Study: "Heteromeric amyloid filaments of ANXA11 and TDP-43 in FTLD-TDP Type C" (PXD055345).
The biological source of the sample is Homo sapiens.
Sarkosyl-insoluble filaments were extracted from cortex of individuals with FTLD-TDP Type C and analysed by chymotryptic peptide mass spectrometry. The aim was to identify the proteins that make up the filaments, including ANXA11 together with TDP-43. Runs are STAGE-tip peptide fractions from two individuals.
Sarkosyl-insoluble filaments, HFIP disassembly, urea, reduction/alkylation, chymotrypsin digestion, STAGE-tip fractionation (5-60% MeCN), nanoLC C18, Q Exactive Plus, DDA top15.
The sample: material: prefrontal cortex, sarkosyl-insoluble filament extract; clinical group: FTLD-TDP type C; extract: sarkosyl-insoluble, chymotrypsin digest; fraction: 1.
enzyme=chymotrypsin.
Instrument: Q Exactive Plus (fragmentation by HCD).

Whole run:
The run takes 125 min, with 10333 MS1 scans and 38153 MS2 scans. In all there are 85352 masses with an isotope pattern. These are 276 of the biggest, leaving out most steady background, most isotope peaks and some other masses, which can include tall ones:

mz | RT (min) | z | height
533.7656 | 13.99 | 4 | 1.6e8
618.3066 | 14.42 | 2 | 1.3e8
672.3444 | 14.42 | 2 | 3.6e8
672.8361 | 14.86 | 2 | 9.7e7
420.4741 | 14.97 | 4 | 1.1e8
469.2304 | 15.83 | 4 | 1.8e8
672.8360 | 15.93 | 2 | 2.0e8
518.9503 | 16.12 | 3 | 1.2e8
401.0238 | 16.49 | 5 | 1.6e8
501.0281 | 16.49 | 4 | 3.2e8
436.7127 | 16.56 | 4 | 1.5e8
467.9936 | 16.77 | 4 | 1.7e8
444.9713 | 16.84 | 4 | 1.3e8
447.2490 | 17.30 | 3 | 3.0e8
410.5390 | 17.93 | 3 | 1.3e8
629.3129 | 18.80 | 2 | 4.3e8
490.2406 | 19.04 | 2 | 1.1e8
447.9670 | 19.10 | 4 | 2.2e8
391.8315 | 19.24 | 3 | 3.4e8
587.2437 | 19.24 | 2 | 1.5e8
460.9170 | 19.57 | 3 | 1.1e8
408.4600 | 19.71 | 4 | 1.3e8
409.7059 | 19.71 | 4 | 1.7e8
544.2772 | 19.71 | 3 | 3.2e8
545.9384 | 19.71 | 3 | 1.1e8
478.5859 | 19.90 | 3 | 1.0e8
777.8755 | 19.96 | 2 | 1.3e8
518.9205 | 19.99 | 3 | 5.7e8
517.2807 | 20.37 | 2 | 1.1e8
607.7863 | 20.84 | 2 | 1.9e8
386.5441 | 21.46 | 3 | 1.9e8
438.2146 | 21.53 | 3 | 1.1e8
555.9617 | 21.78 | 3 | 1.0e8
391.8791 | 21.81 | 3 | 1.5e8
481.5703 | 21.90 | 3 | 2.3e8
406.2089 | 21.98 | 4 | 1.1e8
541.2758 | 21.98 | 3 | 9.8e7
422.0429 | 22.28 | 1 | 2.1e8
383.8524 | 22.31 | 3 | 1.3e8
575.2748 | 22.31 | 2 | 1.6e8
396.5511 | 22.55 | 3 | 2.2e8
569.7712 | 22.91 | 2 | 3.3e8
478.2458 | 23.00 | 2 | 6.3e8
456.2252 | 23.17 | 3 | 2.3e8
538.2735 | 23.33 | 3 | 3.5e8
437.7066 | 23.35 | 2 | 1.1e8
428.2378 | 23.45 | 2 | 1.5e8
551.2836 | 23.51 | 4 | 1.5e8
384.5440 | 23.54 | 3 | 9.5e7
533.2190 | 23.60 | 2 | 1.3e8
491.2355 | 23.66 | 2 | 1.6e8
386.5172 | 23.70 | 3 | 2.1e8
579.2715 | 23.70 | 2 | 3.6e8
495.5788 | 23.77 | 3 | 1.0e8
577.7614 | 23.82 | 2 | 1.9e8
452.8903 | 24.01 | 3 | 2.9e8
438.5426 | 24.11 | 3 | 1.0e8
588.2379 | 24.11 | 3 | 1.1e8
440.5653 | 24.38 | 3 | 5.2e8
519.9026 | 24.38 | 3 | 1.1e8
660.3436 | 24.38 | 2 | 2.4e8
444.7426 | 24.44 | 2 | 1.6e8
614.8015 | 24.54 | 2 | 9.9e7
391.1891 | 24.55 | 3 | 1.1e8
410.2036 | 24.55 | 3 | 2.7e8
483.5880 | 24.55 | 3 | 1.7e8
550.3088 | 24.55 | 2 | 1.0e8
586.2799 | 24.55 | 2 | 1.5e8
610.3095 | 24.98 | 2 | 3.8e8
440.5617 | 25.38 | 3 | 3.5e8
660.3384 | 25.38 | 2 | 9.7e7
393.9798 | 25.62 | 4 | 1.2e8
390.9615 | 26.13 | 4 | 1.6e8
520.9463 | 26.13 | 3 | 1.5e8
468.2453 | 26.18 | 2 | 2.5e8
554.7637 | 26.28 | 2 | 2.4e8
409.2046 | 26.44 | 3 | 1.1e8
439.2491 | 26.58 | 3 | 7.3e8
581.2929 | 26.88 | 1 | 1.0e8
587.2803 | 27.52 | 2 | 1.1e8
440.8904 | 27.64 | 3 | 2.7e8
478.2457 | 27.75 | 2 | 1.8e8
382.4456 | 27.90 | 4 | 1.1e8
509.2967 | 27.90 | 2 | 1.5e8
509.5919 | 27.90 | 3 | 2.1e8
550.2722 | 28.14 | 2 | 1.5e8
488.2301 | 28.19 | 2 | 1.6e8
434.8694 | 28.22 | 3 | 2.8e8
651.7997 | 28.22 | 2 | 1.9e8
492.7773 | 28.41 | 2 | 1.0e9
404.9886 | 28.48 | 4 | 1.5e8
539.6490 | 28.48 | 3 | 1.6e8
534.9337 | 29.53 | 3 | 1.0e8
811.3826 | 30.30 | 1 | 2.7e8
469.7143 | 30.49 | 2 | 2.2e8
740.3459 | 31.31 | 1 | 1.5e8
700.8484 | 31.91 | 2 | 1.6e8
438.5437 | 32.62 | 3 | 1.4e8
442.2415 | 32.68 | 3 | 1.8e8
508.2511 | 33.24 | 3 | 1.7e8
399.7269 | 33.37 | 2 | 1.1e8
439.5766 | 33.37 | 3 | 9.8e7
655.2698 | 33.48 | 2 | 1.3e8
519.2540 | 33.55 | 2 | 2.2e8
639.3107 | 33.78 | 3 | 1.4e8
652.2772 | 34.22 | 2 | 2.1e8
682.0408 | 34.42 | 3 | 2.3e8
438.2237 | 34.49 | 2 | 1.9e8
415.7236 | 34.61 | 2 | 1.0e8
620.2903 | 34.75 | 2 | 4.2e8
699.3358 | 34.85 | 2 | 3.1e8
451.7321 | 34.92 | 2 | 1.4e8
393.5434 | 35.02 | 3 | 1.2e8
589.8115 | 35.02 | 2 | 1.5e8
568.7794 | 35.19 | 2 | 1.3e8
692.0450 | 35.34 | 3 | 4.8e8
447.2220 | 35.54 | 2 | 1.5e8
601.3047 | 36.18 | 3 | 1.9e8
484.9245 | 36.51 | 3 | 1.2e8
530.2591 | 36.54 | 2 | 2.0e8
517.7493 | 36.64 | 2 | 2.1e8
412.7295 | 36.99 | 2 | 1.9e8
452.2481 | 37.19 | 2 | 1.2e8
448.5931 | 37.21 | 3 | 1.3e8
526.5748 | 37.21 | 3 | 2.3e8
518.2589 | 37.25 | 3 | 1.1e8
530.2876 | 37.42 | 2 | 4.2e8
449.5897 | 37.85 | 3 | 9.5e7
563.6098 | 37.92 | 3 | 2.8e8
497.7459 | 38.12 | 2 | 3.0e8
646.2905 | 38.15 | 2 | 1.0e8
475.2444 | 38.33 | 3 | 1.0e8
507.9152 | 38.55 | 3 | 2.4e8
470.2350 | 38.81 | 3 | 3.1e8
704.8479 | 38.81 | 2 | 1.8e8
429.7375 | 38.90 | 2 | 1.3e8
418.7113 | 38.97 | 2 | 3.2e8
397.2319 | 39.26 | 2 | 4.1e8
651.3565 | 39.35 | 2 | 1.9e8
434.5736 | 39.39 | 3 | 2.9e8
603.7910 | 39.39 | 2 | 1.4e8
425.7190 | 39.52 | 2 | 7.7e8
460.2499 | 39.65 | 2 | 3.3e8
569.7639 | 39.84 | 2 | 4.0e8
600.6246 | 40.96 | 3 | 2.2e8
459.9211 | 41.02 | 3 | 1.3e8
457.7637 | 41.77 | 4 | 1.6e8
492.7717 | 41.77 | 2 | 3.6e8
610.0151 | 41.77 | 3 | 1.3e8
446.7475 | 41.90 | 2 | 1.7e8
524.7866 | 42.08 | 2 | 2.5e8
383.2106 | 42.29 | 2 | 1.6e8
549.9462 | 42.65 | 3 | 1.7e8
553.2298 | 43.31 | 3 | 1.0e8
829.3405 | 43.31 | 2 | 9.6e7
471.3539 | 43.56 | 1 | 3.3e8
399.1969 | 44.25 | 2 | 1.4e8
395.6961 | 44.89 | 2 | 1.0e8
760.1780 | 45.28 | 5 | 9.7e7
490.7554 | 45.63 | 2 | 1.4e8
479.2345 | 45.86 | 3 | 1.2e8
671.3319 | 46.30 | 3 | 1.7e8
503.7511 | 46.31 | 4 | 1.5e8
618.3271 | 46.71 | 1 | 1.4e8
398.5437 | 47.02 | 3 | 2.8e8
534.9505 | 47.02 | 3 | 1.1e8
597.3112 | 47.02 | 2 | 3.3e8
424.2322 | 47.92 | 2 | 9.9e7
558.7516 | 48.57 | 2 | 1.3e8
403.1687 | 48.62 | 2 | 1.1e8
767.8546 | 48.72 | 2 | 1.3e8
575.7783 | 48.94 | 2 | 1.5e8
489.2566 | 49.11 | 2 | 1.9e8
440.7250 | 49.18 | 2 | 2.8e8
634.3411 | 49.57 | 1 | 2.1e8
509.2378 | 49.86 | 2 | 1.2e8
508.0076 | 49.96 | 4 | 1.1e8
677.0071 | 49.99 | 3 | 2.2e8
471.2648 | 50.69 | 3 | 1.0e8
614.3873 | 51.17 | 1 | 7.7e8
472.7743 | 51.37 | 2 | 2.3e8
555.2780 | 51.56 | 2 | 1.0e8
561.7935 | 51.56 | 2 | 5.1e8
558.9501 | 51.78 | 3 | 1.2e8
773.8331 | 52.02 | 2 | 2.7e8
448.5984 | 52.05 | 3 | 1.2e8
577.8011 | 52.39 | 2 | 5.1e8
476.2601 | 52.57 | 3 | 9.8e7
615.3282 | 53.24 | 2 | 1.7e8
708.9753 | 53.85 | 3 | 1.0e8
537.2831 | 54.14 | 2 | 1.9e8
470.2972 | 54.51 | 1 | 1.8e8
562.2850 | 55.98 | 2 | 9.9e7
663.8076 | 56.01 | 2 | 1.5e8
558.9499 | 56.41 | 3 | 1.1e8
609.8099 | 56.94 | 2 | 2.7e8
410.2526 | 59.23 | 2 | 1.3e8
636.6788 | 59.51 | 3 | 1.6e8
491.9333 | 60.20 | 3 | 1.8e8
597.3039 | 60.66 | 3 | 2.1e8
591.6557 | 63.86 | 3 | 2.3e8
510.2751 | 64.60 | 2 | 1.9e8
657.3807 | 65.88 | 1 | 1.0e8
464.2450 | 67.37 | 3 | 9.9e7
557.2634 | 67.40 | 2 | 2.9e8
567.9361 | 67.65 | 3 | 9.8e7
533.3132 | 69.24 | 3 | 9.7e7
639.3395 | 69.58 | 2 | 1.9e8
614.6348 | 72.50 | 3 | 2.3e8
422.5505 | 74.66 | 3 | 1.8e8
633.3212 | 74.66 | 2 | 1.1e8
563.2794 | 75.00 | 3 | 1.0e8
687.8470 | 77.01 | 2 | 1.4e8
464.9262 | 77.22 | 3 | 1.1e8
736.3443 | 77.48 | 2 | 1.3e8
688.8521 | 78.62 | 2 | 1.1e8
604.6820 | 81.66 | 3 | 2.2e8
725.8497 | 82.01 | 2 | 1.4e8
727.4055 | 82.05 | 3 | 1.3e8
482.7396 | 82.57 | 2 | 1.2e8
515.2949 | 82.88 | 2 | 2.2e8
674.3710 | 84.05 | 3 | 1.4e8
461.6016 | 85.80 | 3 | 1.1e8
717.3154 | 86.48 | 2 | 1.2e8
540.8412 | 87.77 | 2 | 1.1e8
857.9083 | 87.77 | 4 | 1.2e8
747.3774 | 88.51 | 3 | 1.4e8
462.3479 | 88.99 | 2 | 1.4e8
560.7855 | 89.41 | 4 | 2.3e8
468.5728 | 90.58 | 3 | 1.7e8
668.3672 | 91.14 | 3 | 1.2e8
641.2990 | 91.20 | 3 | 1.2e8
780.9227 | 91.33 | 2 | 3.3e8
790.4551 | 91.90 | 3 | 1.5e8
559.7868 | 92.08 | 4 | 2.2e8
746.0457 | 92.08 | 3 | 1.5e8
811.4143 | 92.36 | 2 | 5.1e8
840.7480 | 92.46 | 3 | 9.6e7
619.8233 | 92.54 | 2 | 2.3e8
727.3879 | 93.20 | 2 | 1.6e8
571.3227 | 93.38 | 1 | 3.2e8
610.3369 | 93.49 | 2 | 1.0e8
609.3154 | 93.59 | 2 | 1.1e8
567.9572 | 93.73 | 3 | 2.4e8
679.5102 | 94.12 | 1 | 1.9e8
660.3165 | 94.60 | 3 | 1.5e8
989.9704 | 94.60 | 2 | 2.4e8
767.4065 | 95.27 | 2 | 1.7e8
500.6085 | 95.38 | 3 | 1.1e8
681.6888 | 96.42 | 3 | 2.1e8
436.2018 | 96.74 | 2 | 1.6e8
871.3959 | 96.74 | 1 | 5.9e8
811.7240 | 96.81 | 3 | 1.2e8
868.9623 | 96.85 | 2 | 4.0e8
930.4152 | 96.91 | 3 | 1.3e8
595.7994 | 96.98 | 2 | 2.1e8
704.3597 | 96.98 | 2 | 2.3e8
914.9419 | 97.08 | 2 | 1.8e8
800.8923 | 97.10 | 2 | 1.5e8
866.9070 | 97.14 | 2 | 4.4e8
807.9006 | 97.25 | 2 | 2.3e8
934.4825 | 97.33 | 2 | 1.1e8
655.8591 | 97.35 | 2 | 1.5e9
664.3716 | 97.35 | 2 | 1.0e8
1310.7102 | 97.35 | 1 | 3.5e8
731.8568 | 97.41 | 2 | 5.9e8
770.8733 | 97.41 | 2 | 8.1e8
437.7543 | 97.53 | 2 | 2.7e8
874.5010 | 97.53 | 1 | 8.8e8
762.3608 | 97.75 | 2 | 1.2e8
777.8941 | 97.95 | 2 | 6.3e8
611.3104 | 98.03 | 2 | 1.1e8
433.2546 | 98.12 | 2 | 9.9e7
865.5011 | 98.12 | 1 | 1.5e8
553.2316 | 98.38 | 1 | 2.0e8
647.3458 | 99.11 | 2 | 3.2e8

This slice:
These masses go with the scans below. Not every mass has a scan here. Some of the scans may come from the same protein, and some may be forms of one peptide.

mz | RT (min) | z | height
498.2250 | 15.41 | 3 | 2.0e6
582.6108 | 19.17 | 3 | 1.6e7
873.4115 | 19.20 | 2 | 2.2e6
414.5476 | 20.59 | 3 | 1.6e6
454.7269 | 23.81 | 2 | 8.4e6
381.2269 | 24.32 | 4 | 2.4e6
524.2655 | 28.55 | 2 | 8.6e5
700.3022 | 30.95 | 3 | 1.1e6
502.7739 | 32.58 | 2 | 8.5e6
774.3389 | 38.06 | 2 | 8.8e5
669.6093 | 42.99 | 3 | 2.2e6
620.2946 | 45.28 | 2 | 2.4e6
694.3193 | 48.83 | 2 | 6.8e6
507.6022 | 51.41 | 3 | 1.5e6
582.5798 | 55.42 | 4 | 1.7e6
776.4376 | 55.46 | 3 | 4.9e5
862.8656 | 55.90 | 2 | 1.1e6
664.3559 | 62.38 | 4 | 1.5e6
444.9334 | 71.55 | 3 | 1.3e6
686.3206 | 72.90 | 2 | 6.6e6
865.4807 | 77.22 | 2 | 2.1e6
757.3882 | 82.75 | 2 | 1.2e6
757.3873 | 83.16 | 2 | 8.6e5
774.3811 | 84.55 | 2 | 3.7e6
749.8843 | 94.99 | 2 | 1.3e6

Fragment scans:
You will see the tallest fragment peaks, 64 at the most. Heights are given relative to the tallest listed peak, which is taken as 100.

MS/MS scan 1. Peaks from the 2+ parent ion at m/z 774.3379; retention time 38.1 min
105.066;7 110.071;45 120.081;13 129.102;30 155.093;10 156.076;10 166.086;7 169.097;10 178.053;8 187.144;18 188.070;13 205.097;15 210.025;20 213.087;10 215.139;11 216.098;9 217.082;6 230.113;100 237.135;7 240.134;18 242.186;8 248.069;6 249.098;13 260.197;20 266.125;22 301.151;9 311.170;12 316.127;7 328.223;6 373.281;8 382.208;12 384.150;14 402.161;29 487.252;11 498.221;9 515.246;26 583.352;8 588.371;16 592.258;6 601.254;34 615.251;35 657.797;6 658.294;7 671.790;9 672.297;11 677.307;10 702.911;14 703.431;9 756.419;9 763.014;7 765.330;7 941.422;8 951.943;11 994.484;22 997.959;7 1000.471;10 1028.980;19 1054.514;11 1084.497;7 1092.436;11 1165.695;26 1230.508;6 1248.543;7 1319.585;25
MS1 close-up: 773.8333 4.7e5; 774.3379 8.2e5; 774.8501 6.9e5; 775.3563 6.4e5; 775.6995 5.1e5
Putative peptide: SC[Carbamidomethyl]TTEGRQDGHLW via the M+1 peak
Estimated confidence: 0.65
From: Fibronectin (FN1, P02751), if the peptide is right
Labelled peaks: 205.097 [y1], 248.069 [b2], 1092.436 [b10], 615.251 [b11++], 671.790 [b12++], 765.330 [parent-NH3++], 110.071 [Imm-H], 672.297 [b12++ isotope]

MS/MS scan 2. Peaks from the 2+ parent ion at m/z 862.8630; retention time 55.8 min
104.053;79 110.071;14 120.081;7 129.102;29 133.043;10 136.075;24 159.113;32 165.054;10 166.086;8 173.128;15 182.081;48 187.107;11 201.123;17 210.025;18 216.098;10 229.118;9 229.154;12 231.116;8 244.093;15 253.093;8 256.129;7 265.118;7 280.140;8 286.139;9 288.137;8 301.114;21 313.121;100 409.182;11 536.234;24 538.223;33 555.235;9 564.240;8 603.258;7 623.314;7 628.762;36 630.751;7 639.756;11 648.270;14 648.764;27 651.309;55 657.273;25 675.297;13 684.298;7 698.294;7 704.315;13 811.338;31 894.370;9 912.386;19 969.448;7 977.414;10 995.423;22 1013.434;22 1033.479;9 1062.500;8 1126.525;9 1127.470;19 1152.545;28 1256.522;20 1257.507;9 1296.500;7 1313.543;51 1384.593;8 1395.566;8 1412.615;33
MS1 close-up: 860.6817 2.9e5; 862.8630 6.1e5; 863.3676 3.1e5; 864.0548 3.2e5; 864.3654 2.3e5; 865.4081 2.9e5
Putative peptide: AAHEEIC[Carbamidomethyl]TTNEGVMY
Estimated confidence: 0.99
From: Fibronectin (FN1, P02751)
Labelled peaks: 182.081 [y1], 313.121 [y2], 280.140 [b3], 409.182 [b4], 538.223 [b5], 651.309 [b6], 811.338 [b7], 912.386 [b8], 1013.434 [b9], 1127.470 [b10], 564.240 [b10++], 1256.522 [b11], 628.762 [b11++], 1313.543 [b12], 657.273 [b12++], 1412.615 [b13], 894.370 [b8-H2O], 995.423 [b9-H2O], 555.235 [b10-H2O++], 648.270 [b12-H2O++], 648.764 [b12-NH3++], 698.294 [b13-NH3++], 623.314 [a6], 216.098 [int. TN], 231.116 [int. VM], 244.093 [int. NE], 286.139 [int. EGV], 288.137 [int. GVM], 301.114 [int. NEG], 104.053 [Imm-M], 110.071 [Imm-H], 133.043 [Imm-C(cam)], 136.075 [Imm-Y]

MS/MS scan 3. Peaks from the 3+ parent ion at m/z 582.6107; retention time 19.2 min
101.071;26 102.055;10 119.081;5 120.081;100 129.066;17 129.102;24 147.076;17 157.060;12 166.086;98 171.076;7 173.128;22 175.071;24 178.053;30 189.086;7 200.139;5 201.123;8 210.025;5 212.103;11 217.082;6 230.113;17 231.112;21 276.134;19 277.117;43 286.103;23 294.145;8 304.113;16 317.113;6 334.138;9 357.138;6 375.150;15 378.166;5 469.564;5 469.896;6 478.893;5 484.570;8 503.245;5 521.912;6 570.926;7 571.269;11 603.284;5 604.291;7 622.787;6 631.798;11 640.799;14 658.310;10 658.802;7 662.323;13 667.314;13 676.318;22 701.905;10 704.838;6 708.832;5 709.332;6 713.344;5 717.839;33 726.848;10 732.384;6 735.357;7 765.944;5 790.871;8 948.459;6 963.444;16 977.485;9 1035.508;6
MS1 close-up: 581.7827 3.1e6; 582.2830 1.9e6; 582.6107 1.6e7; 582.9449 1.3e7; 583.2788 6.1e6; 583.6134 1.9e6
Putative peptide: SSEAKTKSESTSGATQF
Estimated confidence: 0.99
From: MICOS complex subunit MIC27 (APOOL, Q6UXV4)
Labelled peaks: 166.086 [y1], 294.145 [y2], 175.071 [b2], 304.113 [b3], 375.150 [b4], 503.245 [b5], 604.291 [b6], 732.384 [b7], 948.459 [b9], 640.799 [b13++], 676.318 [b14++], 726.848 [b15++], 790.871 [b16++], 276.134 [y2-H2O], 277.117 [y2-NH3], 378.166 [y3-NH3], 713.344 [y14-NH3++], 157.060 [b2-H2O], 286.103 [b3-H2O], 357.138 [b4-H2O], 603.284 [b12-H2O++], 631.798 [b13-H2O++], 667.314 [b14-H2O++], 717.839 [b15-H2O++], 147.076 [a2], 129.066 [int. GA], 171.076 [int. ST-H2O], 189.086 [int. ST], 200.139 [int. AK], 212.103 [int. TQ-H2O], 217.082 [int. SE], 230.113 [int. TQ], 101.071 [Imm-Q], 102.055 [Imm-E], 120.081 [Imm-F]

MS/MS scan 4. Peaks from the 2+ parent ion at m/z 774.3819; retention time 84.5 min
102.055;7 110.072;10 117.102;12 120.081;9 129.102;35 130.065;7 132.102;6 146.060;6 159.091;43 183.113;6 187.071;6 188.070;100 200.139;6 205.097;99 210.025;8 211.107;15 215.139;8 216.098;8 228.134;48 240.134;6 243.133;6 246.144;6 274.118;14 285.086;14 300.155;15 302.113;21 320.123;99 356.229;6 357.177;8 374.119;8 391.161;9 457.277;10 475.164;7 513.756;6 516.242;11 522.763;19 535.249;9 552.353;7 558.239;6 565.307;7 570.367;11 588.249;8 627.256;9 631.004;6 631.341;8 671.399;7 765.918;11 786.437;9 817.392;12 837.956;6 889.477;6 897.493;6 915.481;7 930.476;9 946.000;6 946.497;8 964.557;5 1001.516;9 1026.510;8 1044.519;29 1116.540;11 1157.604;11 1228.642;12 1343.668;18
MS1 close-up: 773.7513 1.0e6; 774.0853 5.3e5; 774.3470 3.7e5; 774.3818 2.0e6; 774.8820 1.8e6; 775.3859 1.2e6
Putative peptide: VQKTLTDEELADW
Estimated confidence: 0.99
From: Signal transducer and activator of transcription 3 (STAT3, P40763)
Labelled peaks: 205.097 [y1], 320.123 [y2], 391.161 [y3], 228.134 [b2], 356.229 [b3], 457.277 [b4], 570.367 [b5], 786.437 [b7], 915.481 [b8], 1044.519 [b9], 522.763 [b9++], 1157.604 [b10], 1228.642 [b11], 1343.668 [b12], 302.113 [y2-H2O], 211.107 [b2-NH3], 552.353 [b5-H2O], 1026.510 [b9-H2O], 513.756 [b9-H2O++], 200.139 [a2], 187.071 [int. AD], 215.139 [int. TL], 243.133 [int. EL], 300.155 [int. LAD], 374.119 [int. DEE], 475.164 [int. TDEE], 102.055 [Imm-E], 159.091 [Imm-W]

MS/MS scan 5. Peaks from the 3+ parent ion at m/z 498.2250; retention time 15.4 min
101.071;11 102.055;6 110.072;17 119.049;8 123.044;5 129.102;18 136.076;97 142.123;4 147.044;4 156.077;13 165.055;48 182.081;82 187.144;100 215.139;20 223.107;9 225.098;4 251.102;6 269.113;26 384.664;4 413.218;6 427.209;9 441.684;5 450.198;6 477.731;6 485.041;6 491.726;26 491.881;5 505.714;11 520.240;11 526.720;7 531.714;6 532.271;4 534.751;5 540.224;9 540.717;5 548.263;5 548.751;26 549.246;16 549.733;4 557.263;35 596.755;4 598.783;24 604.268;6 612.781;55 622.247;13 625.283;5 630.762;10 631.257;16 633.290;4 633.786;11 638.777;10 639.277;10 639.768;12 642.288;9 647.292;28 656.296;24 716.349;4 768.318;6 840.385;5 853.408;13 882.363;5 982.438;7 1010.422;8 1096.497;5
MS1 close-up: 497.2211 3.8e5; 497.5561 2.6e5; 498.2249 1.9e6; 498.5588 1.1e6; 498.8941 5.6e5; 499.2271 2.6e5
Putative peptide: TIANRC[Carbamidomethyl]HEGGQSY
Estimated confidence: 0.99
From: Fibronectin (FN1, P02751)
Labelled peaks: 182.081 [y1], 269.113 [y2], 639.768 [y11++], 215.139 [b2], 716.349 [b6], 853.408 [b7], 427.209 [b7++], 491.726 [b8++], 520.240 [b9++], 1096.497 [b10], 548.751 [b10++], 612.781 [b11++], 656.296 [b12++], 251.102 [y2-H2O], 622.247 [y6-H2O], 630.762 [y11-H2O++], 631.257 [y11-NH3++], 604.268 [b11-NH3++], 647.292 [b12-H2O++], 187.144 [a2], 101.071 [Imm-Q], 102.055 [Imm-E], 110.072 [Imm-H], 136.076 [Imm-Y]

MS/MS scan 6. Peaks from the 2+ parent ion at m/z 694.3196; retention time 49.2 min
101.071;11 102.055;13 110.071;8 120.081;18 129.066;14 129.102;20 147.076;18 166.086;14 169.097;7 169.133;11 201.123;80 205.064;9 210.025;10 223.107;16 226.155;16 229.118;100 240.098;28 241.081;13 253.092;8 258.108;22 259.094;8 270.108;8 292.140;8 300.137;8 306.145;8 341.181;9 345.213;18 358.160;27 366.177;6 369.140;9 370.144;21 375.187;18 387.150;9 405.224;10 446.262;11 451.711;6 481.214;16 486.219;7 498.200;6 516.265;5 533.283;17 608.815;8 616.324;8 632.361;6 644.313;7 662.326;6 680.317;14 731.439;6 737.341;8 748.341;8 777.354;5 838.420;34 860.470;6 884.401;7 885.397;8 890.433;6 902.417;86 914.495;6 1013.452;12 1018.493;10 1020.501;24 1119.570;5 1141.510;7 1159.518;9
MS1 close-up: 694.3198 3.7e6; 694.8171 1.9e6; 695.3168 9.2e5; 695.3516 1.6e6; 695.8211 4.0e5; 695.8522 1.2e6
Putative peptide: VEEQPGHLQM[Oxidation]GF
Estimated confidence: 0.99
From: MICOS complex subunit MIC27 (APOOL, Q6UXV4)
Labelled peaks: 166.086 [y1], 223.107 [y2], 370.144 [y3], 498.200 [y4], 748.341 [y6], 902.417 [y8], 451.711 [y8++], 1159.518 [y10], 229.118 [b2], 358.160 [b3], 486.219 [b4], 777.354 [b7], 890.433 [b8], 1018.493 [b9], 306.145 [y3-CH4SO], 838.420 [y8-CH4SO], 885.397 [y8-NH3], 1013.452 [y9-NH3], 1141.510 [y10-H2O], 201.123 [a2], 205.064 [int. M[Oxidation]G], 240.098 [int. EQ-H2O], 241.081 [int. EE-H2O], 258.108 [int. EQ], 259.094 [int. EE], 292.140 [int. PGH], 369.140 [int. EEQ-H2O], 387.150 [int. EEQ], 405.224 [int. PGHL], 533.283 [int. PGHLQ], 680.317 [int. PGHLQM[Oxidation]], 101.071 [Imm-Q], 102.055 [Imm-E], 110.071 [Imm-H], 120.081 [Imm-F]

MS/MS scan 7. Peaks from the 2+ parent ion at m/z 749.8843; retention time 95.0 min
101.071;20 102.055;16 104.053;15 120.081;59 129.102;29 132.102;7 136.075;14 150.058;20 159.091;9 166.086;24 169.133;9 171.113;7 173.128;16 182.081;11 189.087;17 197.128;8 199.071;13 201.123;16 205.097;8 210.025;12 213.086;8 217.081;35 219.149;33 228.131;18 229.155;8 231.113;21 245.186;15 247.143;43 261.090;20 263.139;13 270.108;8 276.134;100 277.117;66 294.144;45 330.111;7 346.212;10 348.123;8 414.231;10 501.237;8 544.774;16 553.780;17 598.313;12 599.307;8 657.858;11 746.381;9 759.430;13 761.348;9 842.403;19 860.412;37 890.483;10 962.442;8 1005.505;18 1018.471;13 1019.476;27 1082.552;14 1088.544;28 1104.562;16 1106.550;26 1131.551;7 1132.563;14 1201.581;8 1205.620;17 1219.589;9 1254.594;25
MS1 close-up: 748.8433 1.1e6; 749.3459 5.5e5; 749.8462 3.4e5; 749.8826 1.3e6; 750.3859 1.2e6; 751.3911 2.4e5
Putative peptide: VFVKN[Deamidated]GIMDTVQF
Estimated confidence: 0.95
From: MICOS complex subunit MIC27 (APOOL, Q6UXV4)
Labelled peaks: 166.086 [y1], 294.144 [y2], 247.143 [b2], 346.212 [b3], 890.483 [b8], 1005.505 [b9], 1106.550 [b10], 553.780 [b10++], 1205.620 [b11], 276.134 [y2-H2O], 277.117 [y2-NH3], 1088.544 [b10-H2O], 544.774 [b10-H2O++], 219.149 [a2], 330.111 [int. MDT-H2O], 348.123 [int. MDT], 414.231 [int. KN[Deamidated]GI], 101.071 [Imm-Q], 104.053 [Imm-M], 120.081 [Imm-F]

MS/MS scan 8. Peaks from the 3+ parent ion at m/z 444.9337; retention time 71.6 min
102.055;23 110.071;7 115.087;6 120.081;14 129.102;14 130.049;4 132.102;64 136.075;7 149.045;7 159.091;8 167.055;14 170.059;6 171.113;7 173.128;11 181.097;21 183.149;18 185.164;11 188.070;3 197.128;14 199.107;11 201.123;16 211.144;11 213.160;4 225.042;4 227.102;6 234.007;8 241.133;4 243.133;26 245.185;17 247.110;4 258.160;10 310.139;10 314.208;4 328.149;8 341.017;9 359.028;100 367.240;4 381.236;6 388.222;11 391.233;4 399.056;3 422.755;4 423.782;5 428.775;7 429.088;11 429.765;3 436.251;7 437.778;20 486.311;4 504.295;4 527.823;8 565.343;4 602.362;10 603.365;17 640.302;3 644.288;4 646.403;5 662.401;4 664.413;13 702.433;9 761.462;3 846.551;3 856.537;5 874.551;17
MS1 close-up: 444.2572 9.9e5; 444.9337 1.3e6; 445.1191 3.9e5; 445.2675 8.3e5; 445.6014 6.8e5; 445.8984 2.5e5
Putative peptide: VLKHSVPLPTEL
Estimated confidence: 0.99
From: MICOS complex subunit MIC27 (APOOL, Q6UXV4)
Labelled peaks: 132.102 [y1], 213.160 [b2], 565.343 [b5], 664.413 [b6], 761.462 [b7], 381.236 [b7++], 874.551 [b8], 437.778 [b8++], 243.133 [y2-H2O], 646.403 [b6-H2O], 856.537 [b8-H2O], 428.775 [b8-H2O++], 527.823 [b10-H2O++], 185.164 [a2], 846.551 [a8], 310.139 [int. PTE-H2O], 328.149 [int. PTE], 102.055 [Imm-E], 110.071 [Imm-H]

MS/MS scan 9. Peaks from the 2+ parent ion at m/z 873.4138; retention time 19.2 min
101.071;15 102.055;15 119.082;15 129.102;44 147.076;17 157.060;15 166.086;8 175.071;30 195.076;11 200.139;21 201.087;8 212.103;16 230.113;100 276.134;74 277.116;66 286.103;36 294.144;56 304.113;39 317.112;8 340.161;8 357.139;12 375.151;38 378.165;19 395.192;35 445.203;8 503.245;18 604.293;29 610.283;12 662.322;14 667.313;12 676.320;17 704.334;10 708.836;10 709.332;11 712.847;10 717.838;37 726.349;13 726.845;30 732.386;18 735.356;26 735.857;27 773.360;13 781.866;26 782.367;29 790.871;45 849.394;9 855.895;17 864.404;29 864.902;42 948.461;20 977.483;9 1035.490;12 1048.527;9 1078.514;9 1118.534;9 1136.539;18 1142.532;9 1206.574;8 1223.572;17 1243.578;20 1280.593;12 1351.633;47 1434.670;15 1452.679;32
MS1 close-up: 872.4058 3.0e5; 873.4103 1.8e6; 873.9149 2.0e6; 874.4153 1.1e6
Same neutral mass as scan 3, in a different charge state and at about the same time. Shared peaks include scan 3's b6, b7, b9, b14++, b15++, b16++, y1 and y2.
Putative peptide: SSEAKTKSESTSGATQF
Estimated confidence: 0.99
From: MICOS complex subunit MIC27 (APOOL, Q6UXV4)
Labelled peaks: 166.086 [y1], 294.144 [y2], 395.192 [y3], 610.283 [y6], 1142.532 [y11], 1243.578 [y12], 175.071 [b2], 304.113 [b3], 375.151 [b4], 503.245 [b5], 604.293 [b6], 732.386 [b7], 948.461 [b9], 1035.490 [b10], 1136.539 [b11], 1223.572 [b12], 1280.593 [b13], 1351.633 [b14], 676.320 [b14++], 1452.679 [b15], 726.845 [b15++], 790.871 [b16++], 276.134 [y2-H2O], 277.116 [y2-NH3], 378.165 [y3-NH3], 712.847 [y14-H2O++], 157.060 [b2-H2O], 286.103 [b3-H2O], 357.139 [b4-H2O], 1118.534 [b11-H2O], 667.313 [b14-H2O++], 1434.670 [b15-H2O], 717.838 [b15-H2O++], 781.866 [b16-H2O++], 147.076 [a2], 864.404 [parent-H2O++], 864.902 [parent-NH3++], 200.139 [int. AK], 201.087 [int. EA], 212.103 [int. TQ-H2O], 230.113 [int. TQ], 101.071 [Imm-Q], 102.055 [Imm-E], 782.367 [b16-H2O++ isotope]

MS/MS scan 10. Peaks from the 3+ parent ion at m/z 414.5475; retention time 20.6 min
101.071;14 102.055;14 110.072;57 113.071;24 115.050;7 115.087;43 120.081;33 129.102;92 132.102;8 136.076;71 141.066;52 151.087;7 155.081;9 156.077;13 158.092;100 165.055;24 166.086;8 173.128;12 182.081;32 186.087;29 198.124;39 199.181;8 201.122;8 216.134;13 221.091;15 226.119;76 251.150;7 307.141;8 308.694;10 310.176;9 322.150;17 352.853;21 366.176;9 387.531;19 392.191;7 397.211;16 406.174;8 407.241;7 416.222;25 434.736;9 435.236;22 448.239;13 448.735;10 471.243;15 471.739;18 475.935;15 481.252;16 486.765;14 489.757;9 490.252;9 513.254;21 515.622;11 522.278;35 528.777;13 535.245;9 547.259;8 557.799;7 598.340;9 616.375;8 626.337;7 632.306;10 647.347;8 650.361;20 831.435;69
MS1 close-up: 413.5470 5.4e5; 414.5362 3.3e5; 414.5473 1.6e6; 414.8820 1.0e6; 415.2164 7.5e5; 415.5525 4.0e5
Putative peptide: NAPQPSHISKY
Estimated confidence: 0.99
From: Fibronectin (FN1, P02751)
Labelled peaks: 182.081 [y1], 310.176 [y2], 397.211 [y3], 647.347 [y5], 831.435 [y7], 416.222 [y7++], 528.777 [y9++], 352.853 [y9+++], 186.087 [b2], 471.243 [y8-H2O++], 471.739 [y8-NH3++], 158.092 [a2], 322.150 [int. PSH], 435.236 [int. PSHI], 547.259 [int. PQPSH], 650.361 [int. PSHISK], 101.071 [Imm-Q], 110.072 [Imm-H], 136.076 [Imm-Y]

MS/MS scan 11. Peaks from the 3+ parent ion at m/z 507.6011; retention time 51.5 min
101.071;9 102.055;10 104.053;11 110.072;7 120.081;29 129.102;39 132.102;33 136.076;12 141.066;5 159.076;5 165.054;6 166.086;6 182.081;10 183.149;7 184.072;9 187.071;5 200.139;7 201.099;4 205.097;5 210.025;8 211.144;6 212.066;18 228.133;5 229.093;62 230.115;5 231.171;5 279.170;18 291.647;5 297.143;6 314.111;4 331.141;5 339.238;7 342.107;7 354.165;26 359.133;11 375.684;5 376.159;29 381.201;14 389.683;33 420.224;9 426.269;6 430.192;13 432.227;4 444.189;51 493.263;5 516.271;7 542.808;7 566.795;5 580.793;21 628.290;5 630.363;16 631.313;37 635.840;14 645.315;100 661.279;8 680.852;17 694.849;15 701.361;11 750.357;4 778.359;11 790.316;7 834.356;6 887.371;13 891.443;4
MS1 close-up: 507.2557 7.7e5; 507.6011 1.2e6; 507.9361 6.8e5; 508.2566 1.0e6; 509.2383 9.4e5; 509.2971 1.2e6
Putative peptide: RSHPDNAIPIKSW
Estimated confidence: 0.90
From: CTD nuclear envelope phosphatase 1 (CTDNEP1, O95476)
Labelled peaks: 205.097 [y1], 420.224 [y3], 630.363 [y5], 381.201 [b3], 297.143 [b5++], 354.165 [b6++], 778.359 [b7], 389.683 [b7++], 891.443 [b8], 110.072 [Imm-H]

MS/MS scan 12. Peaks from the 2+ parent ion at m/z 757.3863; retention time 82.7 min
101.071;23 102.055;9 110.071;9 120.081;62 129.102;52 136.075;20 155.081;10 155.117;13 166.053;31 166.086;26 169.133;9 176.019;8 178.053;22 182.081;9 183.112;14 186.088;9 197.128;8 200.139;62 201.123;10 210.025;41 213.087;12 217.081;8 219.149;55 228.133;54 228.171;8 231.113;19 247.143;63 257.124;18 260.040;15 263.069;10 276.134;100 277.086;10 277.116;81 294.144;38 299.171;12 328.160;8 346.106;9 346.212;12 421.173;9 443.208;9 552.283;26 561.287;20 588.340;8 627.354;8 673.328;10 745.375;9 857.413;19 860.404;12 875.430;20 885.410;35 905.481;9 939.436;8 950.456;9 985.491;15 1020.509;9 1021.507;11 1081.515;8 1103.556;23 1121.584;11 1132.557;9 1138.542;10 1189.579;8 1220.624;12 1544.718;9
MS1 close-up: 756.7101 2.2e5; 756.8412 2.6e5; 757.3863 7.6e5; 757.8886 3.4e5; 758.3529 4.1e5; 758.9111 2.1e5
Against scan 7, this peptide measures about 15.00 Da heavier. Recurring here: scan 7's b2, b3, y1 and y2. Shifted by that mass, divided by the ion's charge: that scan's b8 to 905.481, b9 to 1020.509, b10++ to 561.287, b11 to 1220.624.
Putative peptide: VFVKNGIM[Oxidation]DTVQF
Estimated confidence: 0.99
From: MICOS complex subunit MIC27 (APOOL, Q6UXV4)
Labelled peaks: 166.086 [y1], 294.144 [y2], 247.143 [b2], 346.212 [b3], 588.340 [b5], 905.481 [b8], 1020.509 [b9], 1121.584 [b10], 561.287 [b10++], 1220.624 [b11], 276.134 [y2-H2O], 277.116 [y2-NH3], 627.354 [b6-H2O], 1103.556 [b10-H2O], 552.283 [b10-H2O++], 219.149 [a2], 101.071 [Imm-Q], 120.081 [Imm-F]

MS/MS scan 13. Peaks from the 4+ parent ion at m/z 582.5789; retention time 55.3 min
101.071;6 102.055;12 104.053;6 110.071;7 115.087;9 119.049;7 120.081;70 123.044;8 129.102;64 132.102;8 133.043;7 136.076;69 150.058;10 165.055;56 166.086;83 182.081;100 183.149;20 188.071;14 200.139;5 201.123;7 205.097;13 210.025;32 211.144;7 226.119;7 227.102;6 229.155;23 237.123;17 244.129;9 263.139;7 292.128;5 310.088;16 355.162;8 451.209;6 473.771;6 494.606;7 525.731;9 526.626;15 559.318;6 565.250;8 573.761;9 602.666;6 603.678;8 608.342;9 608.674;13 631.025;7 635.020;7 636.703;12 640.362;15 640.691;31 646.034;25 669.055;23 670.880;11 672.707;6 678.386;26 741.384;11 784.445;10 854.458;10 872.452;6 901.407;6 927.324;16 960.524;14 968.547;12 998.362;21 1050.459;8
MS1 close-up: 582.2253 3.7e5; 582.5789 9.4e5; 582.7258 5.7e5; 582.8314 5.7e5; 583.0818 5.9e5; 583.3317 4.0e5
Putative peptide: AAKQEESKKQLVKPEQLPIY
Estimated confidence: 0.85
From: MICOS complex subunit MIC27 (APOOL, Q6UXV4)
Labelled peaks: 182.081 [y1], 872.452 [b8], 670.880 [b12++], 608.342 [b16+++], 968.547 [b17++], 646.034 [b17+++], 678.386 [b18+++], 115.087 [a2], 355.162 [int. PEQ], 101.071 [Imm-Q], 102.055 [Imm-E], 136.076 [Imm-Y], 608.674 [b16+++ isotope]

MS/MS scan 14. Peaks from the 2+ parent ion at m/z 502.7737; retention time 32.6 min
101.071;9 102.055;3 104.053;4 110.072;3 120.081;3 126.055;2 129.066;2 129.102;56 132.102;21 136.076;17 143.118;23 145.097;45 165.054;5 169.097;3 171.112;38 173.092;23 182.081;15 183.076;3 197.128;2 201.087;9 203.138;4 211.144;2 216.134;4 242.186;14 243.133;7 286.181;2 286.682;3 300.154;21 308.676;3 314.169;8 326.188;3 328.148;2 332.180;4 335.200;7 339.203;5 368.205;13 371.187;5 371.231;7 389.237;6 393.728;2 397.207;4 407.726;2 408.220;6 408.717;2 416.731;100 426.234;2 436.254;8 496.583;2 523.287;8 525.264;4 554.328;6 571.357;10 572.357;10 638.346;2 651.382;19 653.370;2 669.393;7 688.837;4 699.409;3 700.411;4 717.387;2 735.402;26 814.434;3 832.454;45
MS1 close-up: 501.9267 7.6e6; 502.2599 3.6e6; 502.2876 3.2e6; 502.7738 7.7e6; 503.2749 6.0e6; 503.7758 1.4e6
Putative peptide: TAPPLQSKY
Estimated confidence: 0.99
From: MICOS complex subunit MIC27 (APOOL, Q6UXV4)
Labelled peaks: 182.081 [y1], 397.207 [y3], 525.264 [y4], 638.346 [y5], 735.402 [y6], 368.205 [y6++], 832.454 [y7], 416.731 [y7++], 173.092 [b2], 717.387 [y6-H2O], 407.726 [y7-H2O++], 408.220 [y7-NH3++], 145.097 [a2], 169.097 [int. AP], 211.144 [int. PL], 216.134 [int. SK], 339.203 [int. PLQ], 426.234 [int. PLQS], 436.254 [int. PPLQ], 523.287 [int. PPLQS], 554.328 [int. PLQSK], 651.382 [int. PPLQSK], 101.071 [Imm-Q], 136.076 [Imm-Y]

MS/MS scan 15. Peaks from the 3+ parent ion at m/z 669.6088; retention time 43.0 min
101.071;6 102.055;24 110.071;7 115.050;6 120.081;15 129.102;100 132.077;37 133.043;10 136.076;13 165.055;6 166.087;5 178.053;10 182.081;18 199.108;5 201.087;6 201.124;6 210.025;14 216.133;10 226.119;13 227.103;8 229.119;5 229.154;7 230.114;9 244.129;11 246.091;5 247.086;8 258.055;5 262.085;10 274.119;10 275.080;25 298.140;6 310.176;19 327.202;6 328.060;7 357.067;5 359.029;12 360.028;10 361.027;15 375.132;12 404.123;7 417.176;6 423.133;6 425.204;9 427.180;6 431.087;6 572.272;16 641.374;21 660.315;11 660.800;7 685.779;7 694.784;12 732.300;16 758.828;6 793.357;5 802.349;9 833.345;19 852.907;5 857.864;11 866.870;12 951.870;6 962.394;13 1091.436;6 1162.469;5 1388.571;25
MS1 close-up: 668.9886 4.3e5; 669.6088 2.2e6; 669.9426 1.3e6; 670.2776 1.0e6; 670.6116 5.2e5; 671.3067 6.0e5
Putative peptide: NC[Carbamidomethyl]ESKPEAEETC[Carbamidomethyl]FDKY
Estimated confidence: 0.99
From: Fibronectin (FN1, P02751)
Labelled peaks: 182.081 [y1], 310.176 [y2], 425.204 [y3], 572.272 [y4], 732.300 [y5], 833.345 [y6], 417.176 [y6++], 962.394 [y7], 1091.436 [y8], 1162.469 [y9], 1388.571 [y11], 694.784 [y11++], 758.828 [y12++], 802.349 [y13++], 866.870 [y14++], 275.080 [b2], 404.123 [b3], 685.779 [y11-H2O++], 857.864 [y14-H2O++], 258.055 [b2-NH3], 247.086 [a2], 298.140 [int. PEA], 423.133 [int. C[Carbamidomethyl]FD], 427.180 [int. PEAE], 102.055 [Imm-E], 120.081 [Imm-F], 133.043 [Imm-C(cam)], 136.076 [Imm-Y]

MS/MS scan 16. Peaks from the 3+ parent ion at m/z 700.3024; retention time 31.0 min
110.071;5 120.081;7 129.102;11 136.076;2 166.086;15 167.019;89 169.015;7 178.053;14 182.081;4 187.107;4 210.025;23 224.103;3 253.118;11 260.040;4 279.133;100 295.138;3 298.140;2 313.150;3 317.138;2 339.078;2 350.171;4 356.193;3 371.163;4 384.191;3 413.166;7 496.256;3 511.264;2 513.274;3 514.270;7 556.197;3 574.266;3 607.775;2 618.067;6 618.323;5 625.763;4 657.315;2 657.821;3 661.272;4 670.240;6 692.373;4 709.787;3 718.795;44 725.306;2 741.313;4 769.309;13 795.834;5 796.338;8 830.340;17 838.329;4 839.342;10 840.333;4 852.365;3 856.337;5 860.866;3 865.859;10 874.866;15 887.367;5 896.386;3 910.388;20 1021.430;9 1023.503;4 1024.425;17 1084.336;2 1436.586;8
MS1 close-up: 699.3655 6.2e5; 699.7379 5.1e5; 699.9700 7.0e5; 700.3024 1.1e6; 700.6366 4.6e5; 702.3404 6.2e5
Putative peptide: C[Carbamidomethyl]RPESQEHPEADPGSAAPY via the M+1 peak
Estimated confidence: 0.99
From: Signal transducer and activator of transcription 3 (STAT3, P40763)
Labelled peaks: 182.081 [y1], 279.133 [y2], 350.171 [y3], 317.138 [b2], 887.367 [b7], 1024.425 [b8], 625.763 [b10++], 1436.586 [b12], 718.795 [b12++], 795.834 [b14++], 839.342 [b15++], 874.866 [b16++], 910.388 [b17++], 709.787 [b12-H2O++], 830.340 [b15-H2O++], 865.859 [b16-H2O++], 298.140 [int. PEA], 313.150 [int. PGSA], 413.166 [int. PEAD], 110.071 [Imm-H], 136.076 [Imm-Y], 796.338 [b14++ isotope]

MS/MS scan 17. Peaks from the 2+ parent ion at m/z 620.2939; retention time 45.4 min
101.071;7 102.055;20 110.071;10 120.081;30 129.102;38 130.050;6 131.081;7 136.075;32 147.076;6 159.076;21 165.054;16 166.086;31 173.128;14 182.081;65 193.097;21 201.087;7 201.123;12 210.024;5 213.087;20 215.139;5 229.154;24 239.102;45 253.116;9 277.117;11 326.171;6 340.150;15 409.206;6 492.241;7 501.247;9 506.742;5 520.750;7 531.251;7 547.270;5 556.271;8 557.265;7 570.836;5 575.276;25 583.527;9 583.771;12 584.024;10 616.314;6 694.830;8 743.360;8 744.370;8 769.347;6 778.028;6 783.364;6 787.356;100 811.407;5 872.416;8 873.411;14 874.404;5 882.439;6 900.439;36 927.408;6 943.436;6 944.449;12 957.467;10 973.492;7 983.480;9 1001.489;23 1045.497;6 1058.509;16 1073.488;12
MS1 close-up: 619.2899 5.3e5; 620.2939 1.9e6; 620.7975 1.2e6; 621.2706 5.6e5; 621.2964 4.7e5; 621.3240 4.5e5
Putative peptide: ERSTTPDITGY
Estimated confidence: 0.99
From: Fibronectin (FN1, P02751)
Labelled peaks: 182.081 [y1], 239.102 [y2], 340.150 [y3], 575.276 [b5], 787.356 [b7], 900.439 [b8], 1001.489 [b9], 501.247 [b9++], 1058.509 [b10], 557.265 [b5-H2O], 769.347 [b7-H2O], 983.480 [b9-H2O], 492.241 [b9-H2O++], 520.750 [b10-H2O++], 102.055 [a1], 973.492 [a9], 131.081 [int. TG-CO], 159.076 [int. TG], 213.087 [int. PD], 215.139 [int. IT], 326.171 [int. PDI], 136.075 [Imm-Y]

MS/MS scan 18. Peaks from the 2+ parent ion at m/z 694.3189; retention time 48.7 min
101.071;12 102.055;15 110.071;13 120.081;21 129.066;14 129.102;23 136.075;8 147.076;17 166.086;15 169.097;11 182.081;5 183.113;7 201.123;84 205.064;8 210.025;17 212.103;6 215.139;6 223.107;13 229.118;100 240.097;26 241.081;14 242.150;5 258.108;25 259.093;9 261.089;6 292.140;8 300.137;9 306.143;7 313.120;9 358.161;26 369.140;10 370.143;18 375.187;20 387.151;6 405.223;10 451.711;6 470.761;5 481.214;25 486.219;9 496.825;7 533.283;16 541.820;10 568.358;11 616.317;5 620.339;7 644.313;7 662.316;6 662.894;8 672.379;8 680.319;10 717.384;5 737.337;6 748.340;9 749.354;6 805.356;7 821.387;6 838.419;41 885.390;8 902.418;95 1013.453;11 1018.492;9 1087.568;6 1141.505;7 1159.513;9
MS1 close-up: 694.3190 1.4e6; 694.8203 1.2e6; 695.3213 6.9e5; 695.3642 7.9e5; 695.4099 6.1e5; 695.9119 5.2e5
The same precursor as scan 6. Shared peaks include scan 6's b9, y1, y2, y3, y6, y8, y8++ and y10.
Putative peptide: VEEQPGHLQM[Oxidation]GF
Estimated confidence: 0.99
From: MICOS complex subunit MIC27 (APOOL, Q6UXV4)
Labelled peaks: 166.086 [y1], 223.107 [y2], 370.143 [y3], 748.340 [y6], 902.418 [y8], 451.711 [y8++], 1159.513 [y10], 229.118 [b2], 358.161 [b3], 486.219 [b4], 1018.492 [b9], 306.143 [y3-CH4SO], 838.419 [y8-CH4SO], 885.390 [y8-NH3], 1013.453 [y9-NH3], 1141.505 [y10-H2O], 201.123 [a2], 662.316 [parent-CH4SO++], 205.064 [int. M[Oxidation]G], 240.097 [int. EQ-H2O], 241.081 [int. EE-H2O], 242.150 [int. LQ], 258.108 [int. EQ], 259.093 [int. EE], 292.140 [int. PGH], 369.140 [int. EEQ-H2O], 387.151 [int. EEQ], 405.223 [int. PGHL], 533.283 [int. PGHLQ], 680.319 [int. PGHLQM[Oxidation]], 101.071 [Imm-Q], 102.055 [Imm-E], 110.071 [Imm-H], 120.081 [Imm-F]

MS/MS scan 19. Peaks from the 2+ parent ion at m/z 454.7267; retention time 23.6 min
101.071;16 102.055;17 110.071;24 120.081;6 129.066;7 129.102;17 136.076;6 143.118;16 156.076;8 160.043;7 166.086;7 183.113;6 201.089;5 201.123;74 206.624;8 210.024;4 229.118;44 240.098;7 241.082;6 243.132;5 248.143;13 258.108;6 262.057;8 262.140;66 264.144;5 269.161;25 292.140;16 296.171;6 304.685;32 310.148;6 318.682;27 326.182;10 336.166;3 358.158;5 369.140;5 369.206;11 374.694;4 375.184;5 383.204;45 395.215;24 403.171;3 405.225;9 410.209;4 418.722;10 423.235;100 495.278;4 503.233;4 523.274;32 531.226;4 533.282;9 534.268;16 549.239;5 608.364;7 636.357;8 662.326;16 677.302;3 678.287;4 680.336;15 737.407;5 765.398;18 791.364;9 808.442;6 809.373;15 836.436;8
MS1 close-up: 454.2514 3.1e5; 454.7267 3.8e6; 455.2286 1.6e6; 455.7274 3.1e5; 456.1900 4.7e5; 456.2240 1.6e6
Relative to scan 18, this peptide measures about 479.18 Da lighter. Shared peaks include that scan's b2 and b3. Moved by the same mass: scan 18's y6 to 269.161 (y2 here), y8 to 423.235 (y4 here), y10 to 680.336 (y6 here).
Putative peptide: VEEQPGHL
Estimated confidence: 0.99
From: MICOS complex subunit MIC27 (APOOL, Q6UXV4)
Labelled peaks: 269.161 [y2], 326.182 [y3], 423.235 [y4], 680.336 [y6], 809.373 [y7], 229.118 [b2], 358.158 [b3], 405.225 [y4-H2O], 534.268 [y5-NH3], 662.326 [y6-H2O], 791.364 [y7-H2O], 201.123 [a2], 292.140 [int. PGH], 101.071 [Imm-Q], 102.055 [Imm-E], 110.071 [Imm-H]

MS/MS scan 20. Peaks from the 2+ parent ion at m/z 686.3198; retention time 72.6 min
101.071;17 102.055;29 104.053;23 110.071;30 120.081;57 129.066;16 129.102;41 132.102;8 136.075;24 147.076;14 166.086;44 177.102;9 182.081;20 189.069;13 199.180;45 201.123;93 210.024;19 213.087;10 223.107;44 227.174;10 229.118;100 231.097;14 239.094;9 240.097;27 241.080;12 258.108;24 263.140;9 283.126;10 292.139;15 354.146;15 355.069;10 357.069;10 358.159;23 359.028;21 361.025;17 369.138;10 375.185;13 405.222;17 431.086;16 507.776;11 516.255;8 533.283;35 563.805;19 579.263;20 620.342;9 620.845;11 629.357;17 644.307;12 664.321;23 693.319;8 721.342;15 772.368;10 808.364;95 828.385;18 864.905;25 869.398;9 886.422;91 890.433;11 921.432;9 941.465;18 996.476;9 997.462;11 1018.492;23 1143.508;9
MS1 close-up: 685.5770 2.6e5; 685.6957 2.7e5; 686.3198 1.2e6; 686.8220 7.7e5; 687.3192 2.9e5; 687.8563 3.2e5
Relative to scan 18, the neutral mass is about 16.00 Da lighter. Recurring here: that scan's b2, b3, b9, y1 and y2. Moved by the same mass: that scan's y3 to 354.146, y8 to 886.422.
Putative peptide: VEEQPGHLQMGF
Estimated confidence: 0.99
From: MICOS complex subunit MIC27 (APOOL, Q6UXV4)
Labelled peaks: 166.086 [y1], 223.107 [y2], 354.146 [y3], 886.422 [y8], 229.118 [b2], 358.159 [b3], 890.433 [b8], 1018.492 [b9], 869.398 [y8-NH3], 997.462 [y9-NH3], 201.123 [a2], 292.139 [int. PGH], 405.222 [int. PGHL], 533.283 [int. PGHLQ], 664.321 [int. PGHLQM], 101.071 [Imm-Q], 102.055 [Imm-E], 104.053 [Imm-M], 110.071 [Imm-H], 120.081 [Imm-F]

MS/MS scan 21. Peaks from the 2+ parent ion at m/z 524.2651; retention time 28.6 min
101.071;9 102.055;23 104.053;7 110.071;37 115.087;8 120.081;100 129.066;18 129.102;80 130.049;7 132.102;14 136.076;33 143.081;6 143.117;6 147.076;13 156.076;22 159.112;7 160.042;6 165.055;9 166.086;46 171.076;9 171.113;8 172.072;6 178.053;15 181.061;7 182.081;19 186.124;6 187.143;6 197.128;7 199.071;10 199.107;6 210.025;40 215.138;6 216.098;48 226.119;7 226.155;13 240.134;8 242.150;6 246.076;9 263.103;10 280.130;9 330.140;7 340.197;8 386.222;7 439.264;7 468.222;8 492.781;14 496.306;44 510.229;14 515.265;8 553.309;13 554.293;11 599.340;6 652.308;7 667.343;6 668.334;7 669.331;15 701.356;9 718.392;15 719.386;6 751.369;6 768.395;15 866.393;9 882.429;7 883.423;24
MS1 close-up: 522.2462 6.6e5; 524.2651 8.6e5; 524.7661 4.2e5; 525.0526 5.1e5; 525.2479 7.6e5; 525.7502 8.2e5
Putative peptide: TNNPKNVNF
Estimated confidence: 0.99
From: Signal transducer and activator of transcription 3 (STAT3, P40763)
Labelled peaks: 166.086 [y1], 280.130 [y2], 718.392 [y6], 216.098 [b2], 330.140 [b3], 669.331 [b6], 768.395 [b7], 882.429 [b8], 263.103 [y2-NH3], 701.356 [y6-NH3], 199.071 [b2-NH3], 652.308 [b6-NH3], 751.369 [b7-NH3], 515.265 [parent-H2O++], 340.197 [int. NPK], 439.264 [int. PKNV], 553.309 [int. PKNVN], 120.081 [Imm-F]

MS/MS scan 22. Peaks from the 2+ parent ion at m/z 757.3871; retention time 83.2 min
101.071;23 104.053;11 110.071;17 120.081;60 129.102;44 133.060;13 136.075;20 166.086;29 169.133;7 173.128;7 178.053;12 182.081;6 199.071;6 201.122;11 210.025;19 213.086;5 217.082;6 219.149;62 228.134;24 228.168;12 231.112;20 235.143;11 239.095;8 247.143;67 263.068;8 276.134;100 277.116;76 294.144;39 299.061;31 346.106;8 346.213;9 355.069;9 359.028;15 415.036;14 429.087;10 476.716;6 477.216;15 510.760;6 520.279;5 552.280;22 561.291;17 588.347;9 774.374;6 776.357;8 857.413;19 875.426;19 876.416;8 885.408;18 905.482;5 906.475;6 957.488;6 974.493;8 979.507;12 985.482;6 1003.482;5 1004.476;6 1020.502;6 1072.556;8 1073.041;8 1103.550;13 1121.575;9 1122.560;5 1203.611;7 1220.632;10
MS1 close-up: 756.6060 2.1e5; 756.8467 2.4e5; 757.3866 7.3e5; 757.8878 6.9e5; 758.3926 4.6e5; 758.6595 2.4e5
The same precursor as scan 12. Shared peaks include scan 12's b5, b8, b9, b10, b10++, b11, y1 and y2.
Putative peptide: VFVKNGIM[Oxidation]DTVQF
Estimated confidence: 0.99
From: MICOS complex subunit MIC27 (APOOL, Q6UXV4)
Labelled peaks: 166.086 [y1], 294.144 [y2], 247.143 [b2], 346.213 [b3], 588.347 [b5], 905.482 [b8], 1020.502 [b9], 510.760 [b9++], 1121.575 [b10], 561.291 [b10++], 1220.632 [b11], 276.134 [y2-H2O], 277.116 [y2-NH3], 1003.482 [b9-NH3], 1103.550 [b10-H2O], 552.280 [b10-H2O++], 1203.611 [b11-NH3], 219.149 [a2], 173.128 [int. TV-CO], 199.071 [int. DT-H2O], 201.122 [int. TV], 217.082 [int. DT], 228.134 [int. VQ], 228.168 [int. VK], 263.068 [int. M[Oxidation]D], 101.071 [Imm-Q], 104.053 [Imm-M], 120.081 [Imm-F]

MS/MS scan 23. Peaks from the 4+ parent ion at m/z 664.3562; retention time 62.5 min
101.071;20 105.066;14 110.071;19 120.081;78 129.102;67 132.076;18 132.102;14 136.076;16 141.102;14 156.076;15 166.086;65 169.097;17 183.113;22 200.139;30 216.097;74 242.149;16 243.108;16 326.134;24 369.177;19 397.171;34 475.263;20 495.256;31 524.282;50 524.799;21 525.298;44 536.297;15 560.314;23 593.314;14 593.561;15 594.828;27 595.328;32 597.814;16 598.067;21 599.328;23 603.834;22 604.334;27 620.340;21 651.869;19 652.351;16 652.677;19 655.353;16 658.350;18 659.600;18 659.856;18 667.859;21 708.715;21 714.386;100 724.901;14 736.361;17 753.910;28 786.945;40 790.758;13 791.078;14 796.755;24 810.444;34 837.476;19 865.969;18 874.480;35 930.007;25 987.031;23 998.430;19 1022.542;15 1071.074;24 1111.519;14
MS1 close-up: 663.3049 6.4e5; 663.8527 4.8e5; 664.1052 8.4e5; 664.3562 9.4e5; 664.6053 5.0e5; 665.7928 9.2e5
Putative peptide: QVDAVPANGQTPIQRTIKPDVRSY via the M+1 peak
Estimated confidence: 0.90
From: Fibronectin (FN1, P02751)
Labelled peaks: 524.282 [y4], 736.361 [y6], 786.945 [y13++], 837.476 [y14++], 930.007 [y16++], 620.340 [y16+++], 987.031 [y17++], 658.350 [y17+++], 1022.542 [y18++], 1071.074 [y19++], 714.386 [y19+++], 326.134 [b3-NH3], 397.171 [b4-NH3], 495.256 [b5-H2O], 101.071 [a1], 200.139 [a2], 659.600 [parent-H2O++++], 659.856 [parent-NH3++++], 243.108 [int. ANG], 136.076 [Imm-Y]

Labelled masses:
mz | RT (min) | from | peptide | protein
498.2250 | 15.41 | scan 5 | TIANRC[Carbamidomethyl]HEGGQSY | FN1
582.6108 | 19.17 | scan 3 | SSEAKTKSESTSGATQF | APOOL
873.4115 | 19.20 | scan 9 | SSEAKTKSESTSGATQF | APOOL
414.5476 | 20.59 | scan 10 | NAPQPSHISKY | FN1
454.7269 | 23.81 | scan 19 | VEEQPGHL | APOOL
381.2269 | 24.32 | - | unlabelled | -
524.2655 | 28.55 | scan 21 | TNNPKNVNF | STAT3
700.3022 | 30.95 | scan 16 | C[Carbamidomethyl]RPESQEHPEADPGSAAPY via the M+1 peak | STAT3
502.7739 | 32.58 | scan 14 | TAPPLQSKY | APOOL
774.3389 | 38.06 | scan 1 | SC[Carbamidomethyl]TTEGRQDGHLW via the M+1 peak (uncertain) | FN1, if the peptide is right
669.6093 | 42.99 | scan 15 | NC[Carbamidomethyl]ESKPEAEETC[Carbamidomethyl]FDKY | FN1
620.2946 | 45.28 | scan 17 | ERSTTPDITGY | FN1
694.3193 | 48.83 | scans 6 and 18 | VEEQPGHLQM[Oxidation]GF | APOOL
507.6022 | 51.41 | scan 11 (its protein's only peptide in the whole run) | RSHPDNAIPIKSW | CTDNEP1 (rests on one peptide)
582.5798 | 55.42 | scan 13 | AAKQEESKKQLVKPEQLPIY | APOOL
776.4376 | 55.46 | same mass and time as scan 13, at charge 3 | AAKQEESKKQLVKPEQLPIY | APOOL
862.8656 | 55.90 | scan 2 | AAHEEIC[Carbamidomethyl]TTNEGVMY | FN1
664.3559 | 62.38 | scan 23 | QVDAVPANGQTPIQRTIKPDVRSY via the M+1 peak | FN1
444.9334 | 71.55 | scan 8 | VLKHSVPLPTEL | APOOL
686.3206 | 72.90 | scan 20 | VEEQPGHLQMGF | APOOL
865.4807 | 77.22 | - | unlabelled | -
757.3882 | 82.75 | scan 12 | VFVKNGIM[Oxidation]DTVQF | APOOL
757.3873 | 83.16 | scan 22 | VFVKNGIM[Oxidation]DTVQF | APOOL
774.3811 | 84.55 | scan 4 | VQKTLTDEELADW | STAT3
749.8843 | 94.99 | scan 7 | VFVKN[Deamidated]GIMDTVQF | APOOL

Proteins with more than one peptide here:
- Scans 2, 5, 10, 15, 17 and 23: 6 peptides of Fibronectin (FN1, P02751). These scans cover residues 86-101, 136-148, 464-478, 631-641, 1196-1206 and 1936-1959 of its 2477 residues. Scan 1 may belong here too.
- Scans 3, 6, 7, 8, 9, 12, 13, 14, 18, 19, 20 and 22: 7 peptides of MICOS complex subunit MIC27 (APOOL, Q6UXV4). These scans cover residues 25-65, 84-96 and 216-244 of its 268 residues.
- Scans 4, 16 and 21: 3 peptides of Signal transducer and activator of transcription 3 (STAT3, P40763). These scans cover residues 231-243, 484-492 and 687-705 of its 770 residues.